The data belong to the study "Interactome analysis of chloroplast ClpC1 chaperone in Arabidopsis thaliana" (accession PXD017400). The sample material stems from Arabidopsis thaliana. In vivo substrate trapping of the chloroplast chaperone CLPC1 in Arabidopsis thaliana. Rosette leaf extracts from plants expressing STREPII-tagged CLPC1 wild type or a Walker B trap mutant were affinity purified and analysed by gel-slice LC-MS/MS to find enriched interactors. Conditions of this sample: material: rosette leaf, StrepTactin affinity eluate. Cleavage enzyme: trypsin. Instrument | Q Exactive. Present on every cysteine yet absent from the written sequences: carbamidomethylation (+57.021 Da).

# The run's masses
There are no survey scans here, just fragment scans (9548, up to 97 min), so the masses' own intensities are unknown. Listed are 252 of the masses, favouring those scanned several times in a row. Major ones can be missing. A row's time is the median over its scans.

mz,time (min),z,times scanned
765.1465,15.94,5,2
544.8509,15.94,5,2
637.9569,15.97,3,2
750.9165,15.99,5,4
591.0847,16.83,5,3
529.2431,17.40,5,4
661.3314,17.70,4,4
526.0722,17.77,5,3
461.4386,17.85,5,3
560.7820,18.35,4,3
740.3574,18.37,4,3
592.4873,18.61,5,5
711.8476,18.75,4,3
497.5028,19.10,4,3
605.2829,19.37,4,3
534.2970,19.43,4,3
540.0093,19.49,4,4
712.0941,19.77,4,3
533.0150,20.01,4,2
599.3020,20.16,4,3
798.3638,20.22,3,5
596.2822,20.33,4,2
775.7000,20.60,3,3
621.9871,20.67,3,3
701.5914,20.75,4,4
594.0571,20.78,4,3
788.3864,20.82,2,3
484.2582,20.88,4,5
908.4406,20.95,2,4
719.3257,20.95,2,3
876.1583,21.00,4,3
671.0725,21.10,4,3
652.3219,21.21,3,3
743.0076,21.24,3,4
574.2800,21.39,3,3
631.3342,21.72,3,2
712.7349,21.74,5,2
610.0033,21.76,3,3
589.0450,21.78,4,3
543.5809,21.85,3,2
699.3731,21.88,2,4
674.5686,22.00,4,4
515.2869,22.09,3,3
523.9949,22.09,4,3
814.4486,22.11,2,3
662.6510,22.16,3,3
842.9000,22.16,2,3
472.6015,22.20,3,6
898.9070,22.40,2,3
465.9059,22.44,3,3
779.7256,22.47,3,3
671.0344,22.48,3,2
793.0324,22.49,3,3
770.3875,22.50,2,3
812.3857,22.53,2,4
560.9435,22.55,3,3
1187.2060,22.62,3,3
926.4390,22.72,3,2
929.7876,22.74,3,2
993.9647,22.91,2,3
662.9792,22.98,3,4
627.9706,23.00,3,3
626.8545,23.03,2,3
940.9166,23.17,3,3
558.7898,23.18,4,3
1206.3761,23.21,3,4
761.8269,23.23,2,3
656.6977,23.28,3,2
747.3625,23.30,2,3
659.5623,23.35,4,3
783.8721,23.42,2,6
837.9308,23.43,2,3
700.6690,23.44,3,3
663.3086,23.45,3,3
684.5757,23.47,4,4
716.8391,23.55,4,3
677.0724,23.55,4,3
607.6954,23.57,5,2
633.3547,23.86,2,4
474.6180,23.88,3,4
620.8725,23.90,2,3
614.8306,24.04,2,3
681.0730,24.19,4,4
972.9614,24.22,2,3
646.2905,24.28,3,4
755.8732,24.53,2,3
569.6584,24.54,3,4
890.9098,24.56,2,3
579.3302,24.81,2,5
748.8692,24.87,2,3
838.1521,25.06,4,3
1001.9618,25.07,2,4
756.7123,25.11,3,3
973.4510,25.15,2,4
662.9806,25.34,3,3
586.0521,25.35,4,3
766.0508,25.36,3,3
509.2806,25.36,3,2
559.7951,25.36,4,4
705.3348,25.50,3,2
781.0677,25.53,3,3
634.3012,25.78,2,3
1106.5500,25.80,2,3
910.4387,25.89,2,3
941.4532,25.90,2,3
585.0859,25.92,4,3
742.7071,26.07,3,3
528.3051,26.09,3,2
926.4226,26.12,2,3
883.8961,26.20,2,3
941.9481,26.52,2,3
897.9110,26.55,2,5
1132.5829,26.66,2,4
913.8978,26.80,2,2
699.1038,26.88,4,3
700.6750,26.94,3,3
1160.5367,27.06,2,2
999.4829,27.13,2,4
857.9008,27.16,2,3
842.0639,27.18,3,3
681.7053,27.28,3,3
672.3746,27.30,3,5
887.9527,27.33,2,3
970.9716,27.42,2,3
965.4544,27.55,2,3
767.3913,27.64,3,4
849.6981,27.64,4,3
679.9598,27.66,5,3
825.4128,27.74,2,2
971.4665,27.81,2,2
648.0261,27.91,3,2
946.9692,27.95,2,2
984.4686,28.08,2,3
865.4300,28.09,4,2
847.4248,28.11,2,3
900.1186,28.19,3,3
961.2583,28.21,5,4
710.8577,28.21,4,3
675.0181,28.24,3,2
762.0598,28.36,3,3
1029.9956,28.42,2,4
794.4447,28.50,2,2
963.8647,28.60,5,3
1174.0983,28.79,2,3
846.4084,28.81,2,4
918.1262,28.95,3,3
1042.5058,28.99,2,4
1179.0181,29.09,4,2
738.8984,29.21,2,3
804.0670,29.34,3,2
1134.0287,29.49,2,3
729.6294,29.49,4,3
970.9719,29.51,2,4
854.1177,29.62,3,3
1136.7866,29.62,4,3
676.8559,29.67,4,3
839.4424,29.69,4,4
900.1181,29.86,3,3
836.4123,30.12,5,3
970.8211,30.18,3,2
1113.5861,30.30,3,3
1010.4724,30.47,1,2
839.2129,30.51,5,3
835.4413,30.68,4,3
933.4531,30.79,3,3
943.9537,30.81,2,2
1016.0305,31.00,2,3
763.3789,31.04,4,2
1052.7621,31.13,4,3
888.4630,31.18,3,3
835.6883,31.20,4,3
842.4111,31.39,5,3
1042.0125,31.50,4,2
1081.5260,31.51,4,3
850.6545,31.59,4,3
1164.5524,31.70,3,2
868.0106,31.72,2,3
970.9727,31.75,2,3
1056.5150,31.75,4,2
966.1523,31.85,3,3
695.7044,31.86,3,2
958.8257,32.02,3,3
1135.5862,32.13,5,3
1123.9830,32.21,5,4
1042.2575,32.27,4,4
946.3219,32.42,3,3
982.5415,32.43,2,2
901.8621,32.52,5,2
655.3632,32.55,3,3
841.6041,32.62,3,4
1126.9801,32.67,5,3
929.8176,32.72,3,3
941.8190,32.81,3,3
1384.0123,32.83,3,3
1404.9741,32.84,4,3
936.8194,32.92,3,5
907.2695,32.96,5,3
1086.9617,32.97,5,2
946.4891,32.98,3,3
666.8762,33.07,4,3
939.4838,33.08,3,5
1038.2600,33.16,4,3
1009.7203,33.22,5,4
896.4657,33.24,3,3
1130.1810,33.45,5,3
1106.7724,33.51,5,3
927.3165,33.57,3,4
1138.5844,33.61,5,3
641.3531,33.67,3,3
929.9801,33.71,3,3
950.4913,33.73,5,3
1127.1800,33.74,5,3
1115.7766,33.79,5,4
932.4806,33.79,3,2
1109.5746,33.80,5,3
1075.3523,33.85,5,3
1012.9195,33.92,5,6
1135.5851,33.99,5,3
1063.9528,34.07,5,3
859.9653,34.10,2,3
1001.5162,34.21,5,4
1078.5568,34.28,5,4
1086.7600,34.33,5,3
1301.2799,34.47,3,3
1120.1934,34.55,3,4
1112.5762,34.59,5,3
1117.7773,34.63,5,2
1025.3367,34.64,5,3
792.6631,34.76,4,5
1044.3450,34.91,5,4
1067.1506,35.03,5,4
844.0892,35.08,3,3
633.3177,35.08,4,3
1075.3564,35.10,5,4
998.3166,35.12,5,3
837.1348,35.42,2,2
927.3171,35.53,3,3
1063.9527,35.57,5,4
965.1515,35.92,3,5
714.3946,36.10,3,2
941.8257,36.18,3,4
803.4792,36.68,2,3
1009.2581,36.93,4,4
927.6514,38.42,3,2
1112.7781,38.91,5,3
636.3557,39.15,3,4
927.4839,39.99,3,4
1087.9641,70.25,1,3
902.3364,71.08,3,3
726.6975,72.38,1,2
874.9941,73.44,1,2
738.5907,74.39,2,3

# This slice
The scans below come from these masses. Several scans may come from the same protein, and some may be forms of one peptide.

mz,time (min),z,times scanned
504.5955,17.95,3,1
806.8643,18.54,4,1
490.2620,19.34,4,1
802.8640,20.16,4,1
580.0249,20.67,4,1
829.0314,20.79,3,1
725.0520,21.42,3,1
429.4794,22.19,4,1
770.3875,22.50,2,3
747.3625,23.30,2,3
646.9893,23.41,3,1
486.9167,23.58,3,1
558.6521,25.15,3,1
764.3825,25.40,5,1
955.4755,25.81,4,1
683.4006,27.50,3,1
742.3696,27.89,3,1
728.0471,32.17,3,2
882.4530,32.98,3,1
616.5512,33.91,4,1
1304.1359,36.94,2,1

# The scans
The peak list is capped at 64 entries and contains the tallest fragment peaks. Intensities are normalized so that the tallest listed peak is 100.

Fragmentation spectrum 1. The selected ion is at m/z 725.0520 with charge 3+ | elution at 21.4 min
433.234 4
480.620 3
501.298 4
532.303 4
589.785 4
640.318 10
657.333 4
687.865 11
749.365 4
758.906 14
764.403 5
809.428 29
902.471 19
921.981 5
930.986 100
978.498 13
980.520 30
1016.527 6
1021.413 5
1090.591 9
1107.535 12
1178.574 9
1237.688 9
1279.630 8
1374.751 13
Ions assigned:
433.234,y4+
532.303,y5+ +V
1090.591,y10+
1237.688,y11+ +F
1374.751,y12+ +H
687.865,y12++
758.906,y14++ +AA
809.428,y15++ +T
902.471,y16++ +W
930.986,y17++ +G
980.520,y18++ +V
657.333,b7+
921.981,y17-H2O++
First choice: AAAVGWTAAHFTTEKVVQGTK
Certainty: 99%
Likely co-fragmented peptide: GLTAEDVNEAFRK (2+, m/z 725.37): y6+ 764.403, y8+ 978.498, y9+ 1107.535, y10+ 1178.574, y11+ 1279.630

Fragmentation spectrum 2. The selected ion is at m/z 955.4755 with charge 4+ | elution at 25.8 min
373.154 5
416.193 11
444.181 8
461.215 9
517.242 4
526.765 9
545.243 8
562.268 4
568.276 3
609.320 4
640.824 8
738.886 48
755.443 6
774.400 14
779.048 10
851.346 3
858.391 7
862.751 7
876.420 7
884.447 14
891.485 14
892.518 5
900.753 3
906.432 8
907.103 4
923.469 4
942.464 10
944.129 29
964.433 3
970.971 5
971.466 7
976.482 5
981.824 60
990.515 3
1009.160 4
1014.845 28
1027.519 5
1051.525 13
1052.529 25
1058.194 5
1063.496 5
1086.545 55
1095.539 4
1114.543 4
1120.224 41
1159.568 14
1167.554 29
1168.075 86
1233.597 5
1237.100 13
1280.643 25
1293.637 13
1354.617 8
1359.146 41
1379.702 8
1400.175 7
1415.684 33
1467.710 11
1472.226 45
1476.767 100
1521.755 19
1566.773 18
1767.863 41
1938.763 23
Ions assigned:
755.443,y7+
1052.529,y9+ +CH
526.765,y9++
1167.554,y10+ +D
1280.643,y11+ +L
640.824,y11++
1379.702,y12+ +V
1476.767,y13+ +P
738.886,y13++
774.400,y14++ +A
1767.863,y16+ +GY
884.447,y16++
1168.075,y22++
779.048,y22+++
1293.637,y24++ +NH
862.751,y24+++
1359.146,y25++ +M
906.432,y25+++
1415.684,y26++ +I
944.129,y26+++
1472.226,y27++ +I
981.824,y27+++
1521.755,y28++ +V
1014.845,y28+++
1086.545,y30+++ +SQ
1120.224,y31+++ +T
461.215,b5+
562.268,b6+ +T
876.420,b9+ +SQV
1159.568,y22-NH3++
444.181,b5-NH3+
545.243,b6-NH3+
1467.710,b14-NH3+
First choice: GAANFTSQVIIMNHPGQIGN[+0.9840]GYAPVLDCHTSHIAVK
Certainty: 90%

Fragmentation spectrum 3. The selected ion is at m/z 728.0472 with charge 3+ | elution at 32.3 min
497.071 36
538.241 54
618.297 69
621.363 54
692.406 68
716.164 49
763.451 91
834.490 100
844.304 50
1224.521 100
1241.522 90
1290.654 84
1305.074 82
Ions assigned:
621.363,y5+
692.406,y6+ +A
763.451,y7+ +A
834.490,y8+ +A
618.297,b14++
538.241,b12-H2O++
First choice: AHPGSDVAGETAAALAAASIVFR
Certainty: 60%
Could also be: anything else, probability 40%

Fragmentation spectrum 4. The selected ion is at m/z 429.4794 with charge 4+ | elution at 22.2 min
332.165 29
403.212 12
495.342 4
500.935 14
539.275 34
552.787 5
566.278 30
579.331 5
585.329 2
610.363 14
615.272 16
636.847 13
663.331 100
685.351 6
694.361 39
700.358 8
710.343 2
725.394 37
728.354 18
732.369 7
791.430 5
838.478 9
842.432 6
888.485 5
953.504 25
Ions assigned:
403.212,y3+ +MPR
566.278,y4+ +Y
663.331,y5+ +P
332.165,y5++
791.430,y6+ +K
888.485,y7+ +P
579.331,y9++ +RL
636.847,y10++ +D
694.361,y11++ +D
500.935,y12+++ +L
539.275,y13+++ +D
685.351,y11-H2O++
495.342,RLPK internal
First choice: VDLDDRLPKPYMPR
Certainty: 99%

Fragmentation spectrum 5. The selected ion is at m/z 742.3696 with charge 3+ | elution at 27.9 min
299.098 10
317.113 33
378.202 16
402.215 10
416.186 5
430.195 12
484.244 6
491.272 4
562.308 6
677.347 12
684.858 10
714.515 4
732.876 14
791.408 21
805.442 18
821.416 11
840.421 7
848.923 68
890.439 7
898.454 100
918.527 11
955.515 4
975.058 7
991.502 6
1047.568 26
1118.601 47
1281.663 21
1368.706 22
Ions assigned:
378.202,y4+
677.347,y7+ +DAI
805.442,y8+ +K
918.527,y9+ +L
1047.568,y10+ +E
1118.601,y11+ +A
1281.663,y12+ +Y
1368.706,y13+ +S
684.858,y13++
791.408,y15++ +VN
848.923,y16++ +D
898.454,y17++ +V
317.113,b3+ +DSN
430.195,b4+ +I
732.876,y14-H2O++
840.421,y16-NH3++
299.098,b3-H2O+
First choice: DSNIVDVNSYAELKDAISSGK
Certainty: 99%

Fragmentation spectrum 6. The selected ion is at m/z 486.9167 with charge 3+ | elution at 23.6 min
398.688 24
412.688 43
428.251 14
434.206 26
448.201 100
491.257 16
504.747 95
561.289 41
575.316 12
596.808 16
Ions assigned:
412.688,b7++
448.201,b8++ +A
504.747,b9++ +L
561.289,b10++ +L
596.808,b11++ +A
First choice: DGQTREHALLAFT
Certainty: 85%
Could also be: anything else, probability 15%

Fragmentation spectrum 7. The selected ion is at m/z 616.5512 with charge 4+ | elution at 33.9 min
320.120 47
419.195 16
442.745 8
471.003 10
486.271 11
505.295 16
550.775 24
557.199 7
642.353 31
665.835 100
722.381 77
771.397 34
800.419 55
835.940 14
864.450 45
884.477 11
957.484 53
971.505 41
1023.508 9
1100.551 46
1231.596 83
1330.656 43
Ions assigned:
505.295,y4+
642.353,y5+ +H
771.397,y6+ +E
884.477,y7+ +L
442.745,y7++
971.505,y8+ +S
1100.551,y9+ +E
550.775,y9++
1231.596,y10+ +M
1330.656,y11+ +V
665.835,y11++
722.381,y12++ +L
800.419,y14++ +GV
835.940,y15++ +A
864.450,y16++ +G
957.484,y18++ +GE
320.120,b3+ +DGF
419.195,b4+ +V
First choice: DGFVMGEGAGVLVMESLEHAMKR
Certainty: 99%

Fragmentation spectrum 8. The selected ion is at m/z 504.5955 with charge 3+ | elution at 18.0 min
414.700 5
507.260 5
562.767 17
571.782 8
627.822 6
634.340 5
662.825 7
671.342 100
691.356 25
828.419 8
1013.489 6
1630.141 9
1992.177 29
Ions assigned:
634.340,y5+
691.356,y6+ +G
828.419,y7+ +H
1013.489,y9+ +GQ
507.260,y9++
627.822,y11++ +LQ
671.342,y12++ +S
562.767,y10-NH3++
662.825,y12-NH3++
First choice: AVSLQGQHGPFQSR
Certainty: 90%

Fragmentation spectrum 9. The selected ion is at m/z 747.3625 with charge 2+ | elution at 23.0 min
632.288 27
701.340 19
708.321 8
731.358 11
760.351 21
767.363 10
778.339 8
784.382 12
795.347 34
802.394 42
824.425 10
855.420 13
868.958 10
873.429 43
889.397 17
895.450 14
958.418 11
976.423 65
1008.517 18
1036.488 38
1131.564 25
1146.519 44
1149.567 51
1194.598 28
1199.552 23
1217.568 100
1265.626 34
Ions assigned:
760.351,y6+
889.397,y7+ +E
976.423,y8+ +S
1146.519,y10+ +GI
1217.568,y11+ +A
1149.567,b11+
958.418,y8-H2O+
1199.552,y11-H2O+
1131.564,b11-H2O+
First choice: IYAGISEDKTAYY
Certainty: 99%

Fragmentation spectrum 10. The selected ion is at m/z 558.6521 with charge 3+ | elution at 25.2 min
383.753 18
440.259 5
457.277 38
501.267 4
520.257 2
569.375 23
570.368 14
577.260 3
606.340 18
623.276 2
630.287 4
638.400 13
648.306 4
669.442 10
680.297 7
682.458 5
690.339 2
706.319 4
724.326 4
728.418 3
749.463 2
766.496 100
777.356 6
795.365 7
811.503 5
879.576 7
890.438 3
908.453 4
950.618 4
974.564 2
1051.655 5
Ions assigned:
570.368,y5+
669.442,y6+ +V
766.496,y7+ +P
383.753,y7++
879.576,y8+ +I
950.618,y9+ +A
1051.655,y10+ +T
728.418,y13++ +FEQ
623.276,b5+
724.326,b6+ +T
795.365,b7+ +A
908.453,b8+ +I
440.259,y4-NH3+
749.463,y7-NH3+
706.319,b6-H2O+
777.356,b7-H2O+
890.438,b8-H2O+
First choice: FAFEQTAIPVIPGRK
Certainty: 99%

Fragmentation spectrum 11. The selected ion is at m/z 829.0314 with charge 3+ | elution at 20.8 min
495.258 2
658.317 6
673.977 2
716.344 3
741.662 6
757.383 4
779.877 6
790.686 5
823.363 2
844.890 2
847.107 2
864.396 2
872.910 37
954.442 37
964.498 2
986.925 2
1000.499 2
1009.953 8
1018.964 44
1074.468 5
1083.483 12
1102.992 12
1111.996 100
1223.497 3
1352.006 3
Ions assigned:
495.258,y5+
658.317,y6+ +Y
757.383,y7+ +V
1000.499,y9+ +KD
779.877,y14++
872.910,y16++ +GE
954.442,y17++ +Y
1018.964,y18++ +E
1083.483,y19++ +E
1111.996,y20++ +G
741.662,y20+++
790.686,y21+++ +F
864.396,y16-NH3++
1009.953,y18-H2O++
1074.468,y19-H2O++
1102.992,y20-H2O++
986.925,b17-H2O++
823.363,precursor-NH3+++
First choice: DFGEEYGEERGSEKDVYGYGAK
Certainty: 90%

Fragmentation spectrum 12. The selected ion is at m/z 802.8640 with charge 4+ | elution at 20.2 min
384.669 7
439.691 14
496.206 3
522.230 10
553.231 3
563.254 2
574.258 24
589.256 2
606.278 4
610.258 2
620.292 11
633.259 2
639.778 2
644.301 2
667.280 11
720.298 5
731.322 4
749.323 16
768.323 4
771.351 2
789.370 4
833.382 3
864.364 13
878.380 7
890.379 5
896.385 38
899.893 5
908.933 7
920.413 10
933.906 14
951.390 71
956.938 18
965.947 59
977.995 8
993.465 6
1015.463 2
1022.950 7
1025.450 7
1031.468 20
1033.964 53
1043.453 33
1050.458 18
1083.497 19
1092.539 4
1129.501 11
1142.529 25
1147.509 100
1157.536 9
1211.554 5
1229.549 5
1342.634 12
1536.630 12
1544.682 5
Ions assigned:
620.292,y6+
749.323,y7+ +E
864.364,y8+ +D
951.390,y9+ +S
1050.458,y10+ +V
1147.509,y11+ +P
574.258,y11++
639.778,y12++ +M
1536.630,y15+ +GSN
890.379,y17++ +DK
933.906,y18++ +S
1033.964,y20++ +SL
1083.497,y21++ +V
553.231,b5+
610.258,b6+ +G
667.280,b7+ +G
768.323,b8+ +T
384.669,b8++
896.385,b9+ +Q
1043.453,b10+ +F
522.230,b10++
1142.529,b11+ +V
1229.549,b12+ +S
1342.634,b13+ +L
1544.682,b15+ +SD
908.933,b18++ +KGS
606.278,b18+++
965.947,b19++ +N
644.301,b19+++
1031.468,b20++ +M
731.322,y7-H2O+
1129.501,y11-H2O+
878.380,b9-H2O+
439.691,b9-H2O++
1025.450,b10-H2O+
563.254,b11-NH3++
1211.554,b12-H2O+
956.938,b19-H2O++
1022.950,b20-NH3++
1015.463,a10+
First choice: HQTEGGGTQFVSLSDKGSNMPVSDEGEGETK
Certainty: 99%

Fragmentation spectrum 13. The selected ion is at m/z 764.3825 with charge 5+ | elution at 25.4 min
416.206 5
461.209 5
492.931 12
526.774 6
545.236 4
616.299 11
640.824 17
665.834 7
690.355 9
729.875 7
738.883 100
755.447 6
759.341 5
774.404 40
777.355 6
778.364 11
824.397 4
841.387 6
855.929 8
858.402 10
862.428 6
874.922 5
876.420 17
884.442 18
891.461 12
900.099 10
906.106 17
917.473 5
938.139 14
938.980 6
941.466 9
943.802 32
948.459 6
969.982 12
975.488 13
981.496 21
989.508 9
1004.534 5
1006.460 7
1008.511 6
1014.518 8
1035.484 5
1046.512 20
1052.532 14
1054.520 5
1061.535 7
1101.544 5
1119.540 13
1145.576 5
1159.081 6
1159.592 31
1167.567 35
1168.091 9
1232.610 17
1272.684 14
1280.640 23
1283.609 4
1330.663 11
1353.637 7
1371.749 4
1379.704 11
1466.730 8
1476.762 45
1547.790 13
Compared with scan 2, this peptide measures about 1.00 Da lighter. The peaks in common include scan 2's y10+, y11+, y11++, y12+, y13+, y13++, y14++ and y16++. Shifted by that mass, divided by the ion's charge: that scan's y24+++ to 862.428, y25+++ to 906.106, y26+++ to 943.802, y27+++ to 981.496, y28+++ to 1014.518.
Ions assigned:
755.447,y7+
1052.532,y9+ +CH
526.774,y9++
1167.567,y10+ +D
1280.640,y11+ +L
640.824,y11++
1379.704,y12+ +V
690.355,y12++
1476.762,y13+ +P
738.883,y13++
492.931,y13+++
1547.790,y14+ +A
774.404,y14++
855.929,y15++ +Y
884.442,y16++ +G
941.466,y17++ +N
969.982,y18++ +G
862.428,y24+++
906.106,y25+++ +M
943.802,y26+++ +I
981.496,y27+++ +I
1014.518,y28+++ +V
461.209,b5+
777.355,b8+ +TSQ
876.420,b9+ +V
989.508,b10+ +I
1054.520,b21++
729.875,y13-H2O++
1159.081,y22-NH3++
545.236,b6-NH3+
759.341,b8-H2O+
858.402,b9-H2O+
1330.663,b13-NH3+
1466.730,b14-H2O+
874.922,b17-H2O++
First choice: GAANFTSQVIIMNHPGQIGNGYAPVLDCHTSHIAVK
Certainty: 90%

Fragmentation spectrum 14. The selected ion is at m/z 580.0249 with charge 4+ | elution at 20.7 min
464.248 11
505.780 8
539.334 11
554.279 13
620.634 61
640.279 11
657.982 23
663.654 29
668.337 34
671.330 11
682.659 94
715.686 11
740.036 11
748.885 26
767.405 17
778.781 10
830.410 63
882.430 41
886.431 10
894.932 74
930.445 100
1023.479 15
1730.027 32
Ions assigned:
464.248,y4+
668.337,y6+ +FG
767.405,y7+ +V
882.430,y8+ +D
748.885,y14++
830.410,y15++ +Y
894.932,y16++ +E
930.445,y17++ +A
620.634,y17+++
663.654,y18+++ +E
1023.479,y19++ +G
682.659,y19+++
715.686,y20+++ +V
886.431,y16-NH3++
First choice: GDVGEAEYGRGSEKDVFGYGPK
Certainty: 99%

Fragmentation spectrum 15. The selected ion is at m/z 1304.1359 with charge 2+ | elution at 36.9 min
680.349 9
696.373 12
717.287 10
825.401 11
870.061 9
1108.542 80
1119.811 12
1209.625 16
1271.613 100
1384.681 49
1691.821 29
Ions assigned:
696.373,y6+
825.401,y7+ +E
1108.542,y9+ +PW
1271.613,y10+ +Y
1384.681,y11+ +I
First choice: VSFFDIDDNGIIYPWETYSGLR
Certainty: 60%
Could also be: anything else, probability 40%

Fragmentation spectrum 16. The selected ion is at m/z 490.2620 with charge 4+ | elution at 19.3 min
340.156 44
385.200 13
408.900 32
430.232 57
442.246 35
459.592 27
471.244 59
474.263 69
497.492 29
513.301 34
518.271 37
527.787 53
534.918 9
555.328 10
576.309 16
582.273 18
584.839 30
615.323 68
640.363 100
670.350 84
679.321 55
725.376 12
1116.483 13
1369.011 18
Ions assigned:
582.273,y4+
679.321,y5+ +P
430.232,y10+++
442.246,b4+
555.328,b5+ +L
670.350,b6+ +D
471.244,b8++ +DR
527.787,b9++ +L
576.309,b10++ +P
640.363,b11++ +K
459.592,b12+++ +P
518.271,y4-CH4SO+
615.323,y5-CH4SO+
474.263,precursor-CH4SO++++
First choice: ARVDLDDRLPKPYM[+15.9949]PR
Certainty: 99%

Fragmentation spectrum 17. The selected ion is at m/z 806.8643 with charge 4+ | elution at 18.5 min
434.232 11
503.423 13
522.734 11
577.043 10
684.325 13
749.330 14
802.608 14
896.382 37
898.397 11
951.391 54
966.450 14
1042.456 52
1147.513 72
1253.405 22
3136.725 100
Relative to scan 12, the neutral mass is about 16.00 Da heavier. Recurring here: scan 12's b9+, y7+, y9+ and y11+. Shifted by that mass, divided by the ion's charge: that scan's y17++ to 898.397.
Ions assigned:
434.232,y4+
749.330,y7+ +EGE
951.391,y9+ +SD
1147.513,y11+ +PV
898.397,y17++
896.382,b9+
802.608,precursor-NH3++++
First choice: HQTEGGGTQFVSLSDKGSNM[+15.9949]PVSDEGEGETK
Certainty: 60%
Could also be: anything else, probability 40%

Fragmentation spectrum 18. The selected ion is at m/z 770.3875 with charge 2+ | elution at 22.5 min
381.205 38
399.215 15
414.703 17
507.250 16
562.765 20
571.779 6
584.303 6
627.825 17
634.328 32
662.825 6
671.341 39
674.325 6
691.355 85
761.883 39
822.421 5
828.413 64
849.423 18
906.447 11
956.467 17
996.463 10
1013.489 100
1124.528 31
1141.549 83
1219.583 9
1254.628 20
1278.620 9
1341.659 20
Compared with scan 8, the neutral mass is about 28.00 Da heavier. Recurring here: scan 8's y5+, y6+, y7+, y9+, y9++, y11++ and y12++.
Ions assigned:
634.328,y5+
691.355,y6+ +G
828.413,y7+ +H
414.703,y7++
956.467,y8+ +Q
1013.489,y9+ +G
507.250,y9++
1141.549,y10+ +Q
1254.628,y11+ +L
627.825,y11++
1341.659,y12+ +S
671.341,y12++
584.303,b6+
849.423,b8+ +QH
906.447,b9+ +G
1278.620,b12+ +PFQ
674.325,y6-NH3+
996.463,y9-NH3+
1124.528,y10-NH3+
562.765,y10-NH3++
662.825,y12-NH3++
761.883,precursor-NH3++
First choice: [+27.9949]-AVSLQGQHGPFQSR
Certainty: 85%
Could also be: anything else, probability 15%

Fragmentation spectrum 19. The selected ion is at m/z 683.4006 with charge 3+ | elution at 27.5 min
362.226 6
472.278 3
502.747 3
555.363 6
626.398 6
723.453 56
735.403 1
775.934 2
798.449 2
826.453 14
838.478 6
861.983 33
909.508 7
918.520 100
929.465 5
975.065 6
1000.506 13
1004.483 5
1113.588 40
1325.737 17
Ions assigned:
555.363,y5+
626.398,y6+ +A
723.453,y7+ +P
362.226,y7++
838.478,y8+ +D
775.934,y14++
826.453,y15++ +T
861.983,y16++ +A
918.520,y17++ +L
975.065,y18++ +I
1325.737,b12+
909.508,y17-H2O++
First choice: VILATNRIESLDPALLRPG
Certainty: 99%

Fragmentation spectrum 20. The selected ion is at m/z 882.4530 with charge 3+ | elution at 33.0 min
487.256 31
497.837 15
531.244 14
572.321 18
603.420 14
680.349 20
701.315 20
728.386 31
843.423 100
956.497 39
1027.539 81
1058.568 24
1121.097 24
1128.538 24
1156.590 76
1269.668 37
Ions assigned:
487.256,y4+
728.386,y6+ +QI
843.423,y7+ +D
956.497,y8+ +L
1027.539,y9+ +A
1156.590,y10+ +E
1269.668,y11+ +L
531.244,b5+
First choice: STNLDWYKGPTLLEALDQINEPK
Certainty: 90%

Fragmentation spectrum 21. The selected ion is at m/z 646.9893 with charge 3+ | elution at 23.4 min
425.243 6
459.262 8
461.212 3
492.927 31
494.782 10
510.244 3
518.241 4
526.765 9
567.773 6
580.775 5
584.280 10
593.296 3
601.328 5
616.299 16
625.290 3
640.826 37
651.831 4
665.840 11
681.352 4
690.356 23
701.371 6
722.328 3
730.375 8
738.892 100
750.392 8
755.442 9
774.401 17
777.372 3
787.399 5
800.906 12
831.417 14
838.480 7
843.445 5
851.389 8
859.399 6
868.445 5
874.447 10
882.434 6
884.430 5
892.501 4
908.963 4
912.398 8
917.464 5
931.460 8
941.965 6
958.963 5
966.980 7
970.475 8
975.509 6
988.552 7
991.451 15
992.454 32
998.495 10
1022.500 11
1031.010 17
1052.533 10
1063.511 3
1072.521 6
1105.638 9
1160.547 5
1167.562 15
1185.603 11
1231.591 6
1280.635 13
Relative to scan 13, the neutral mass is about 1878.93 Da lighter. Recurring here: scan 13's y9++, y10+, y11+, y11++, y12++, y13++, y14++ and y16++.
Ions assigned:
755.442,y7+
892.501,y8+ +H
1052.533,y9+ +C
526.765,y9++
1167.562,y10+ +D
584.280,y10++
1280.635,y11+ +L
640.826,y11++
690.356,y12++ +V
738.892,y13++ +P
774.401,y14++ +A
884.430,y16++ +GY
681.352,y12-H2O++
730.375,y13-NH3++
722.328,PVLDCH internal
First choice: GNGYAPVLDCHTSHIAVK
Certainty: 99%

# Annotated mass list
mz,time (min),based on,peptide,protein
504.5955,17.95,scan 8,AVSLQGQHGPFQSR,AT2S2 (or a close relative)
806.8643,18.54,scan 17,HQTEGGGTQFVSLSDKGSNM[+15.9949]PVSDEGEGETK (uncertain),"hypothetical protein (A0A7G2EGW6), if the peptide is right"
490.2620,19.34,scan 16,ARVDLDDRLPKPYM[+15.9949]PR,PXG1
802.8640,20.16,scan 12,HQTEGGGTQFVSLSDKGSNMPVSDEGEGETK,hypothetical protein (A0A7G2EGW6)
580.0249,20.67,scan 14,GDVGEAEYGRGSEKDVFGYGPK,hypothetical protein (A0A7G2EGW6)
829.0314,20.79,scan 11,DFGEEYGEERGSEKDVYGYGAK,hypothetical protein (A0A7G2EGW6)
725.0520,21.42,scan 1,AAAVGWTAAHFTTEKVVQGTK,hypothetical protein (A0A7G2EGW6)
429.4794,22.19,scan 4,VDLDDRLPKPYMPR,PXG1
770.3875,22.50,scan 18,[+27.9949]-AVSLQGQHGPFQSR,AT2S2 (or a close relative)
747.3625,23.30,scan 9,IYAGISEDKTAYY,PXG1
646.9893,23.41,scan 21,GNGYAPVLDCHTSHIAVK,A1
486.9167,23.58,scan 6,DGQTREHALLAFT,A1
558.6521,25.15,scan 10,FAFEQTAIPVIPGRK,OVA6
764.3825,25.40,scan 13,GAANFTSQVIIMNHPGQIGNGYAPVLDCHTSHIAVK,A1
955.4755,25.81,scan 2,GAANFTSQVIIMNHPGQIGN[+0.9840]GYAPVLDCHTSHIAVK,A1
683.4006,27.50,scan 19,VILATNRIESLDPALLRPG,RPT2A (or a close relative)
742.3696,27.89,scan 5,DSNIVDVNSYAELKDAISSGK,OVA6
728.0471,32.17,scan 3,AHPGSDVAGETAAALAAASIVFR (uncertain),"CEL1, if the peptide is right"
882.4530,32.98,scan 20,STNLDWYKGPTLLEALDQINEPK,A1
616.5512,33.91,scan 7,DGFVMGEGAGVLVMESLEHAMKR,KAS1
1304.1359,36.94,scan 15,VSFFDIDDNGIIYPWETYSGLR (uncertain),"PXG1, if the peptide is right"

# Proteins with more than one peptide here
- Scans 1, 11, 12 and 14: 4 peptides of hypothetical protein (AT9943_LOCUS9247, A0A7G2EGW6). These scans cover residues 368-398, 732-752, 828-849 and 857-878 of its 957 residues. Scan 17 may belong here too.
- Scans 2, 6, 13, 20 and 21: 4 peptides of Elongation factor 1-alpha 1 (A1, P0DH99). These scans cover residues 130-142, 205-227 and 324-359 of its 449 residues.
- Scans 4, 9 and 16: 3 peptides of Peroxygenase 1 (PXG1, O81270). These scans cover residues 28-43 and 233-245 of its 245 residues. Scan 15 may belong here too.
- Scans 5 and 10: 2 peptides of Proline--tRNA ligase, chloroplastic/mitochondrial (OVA6, Q9FYR6). These scans cover residues 244-258 and 468-488 of its 543 residues.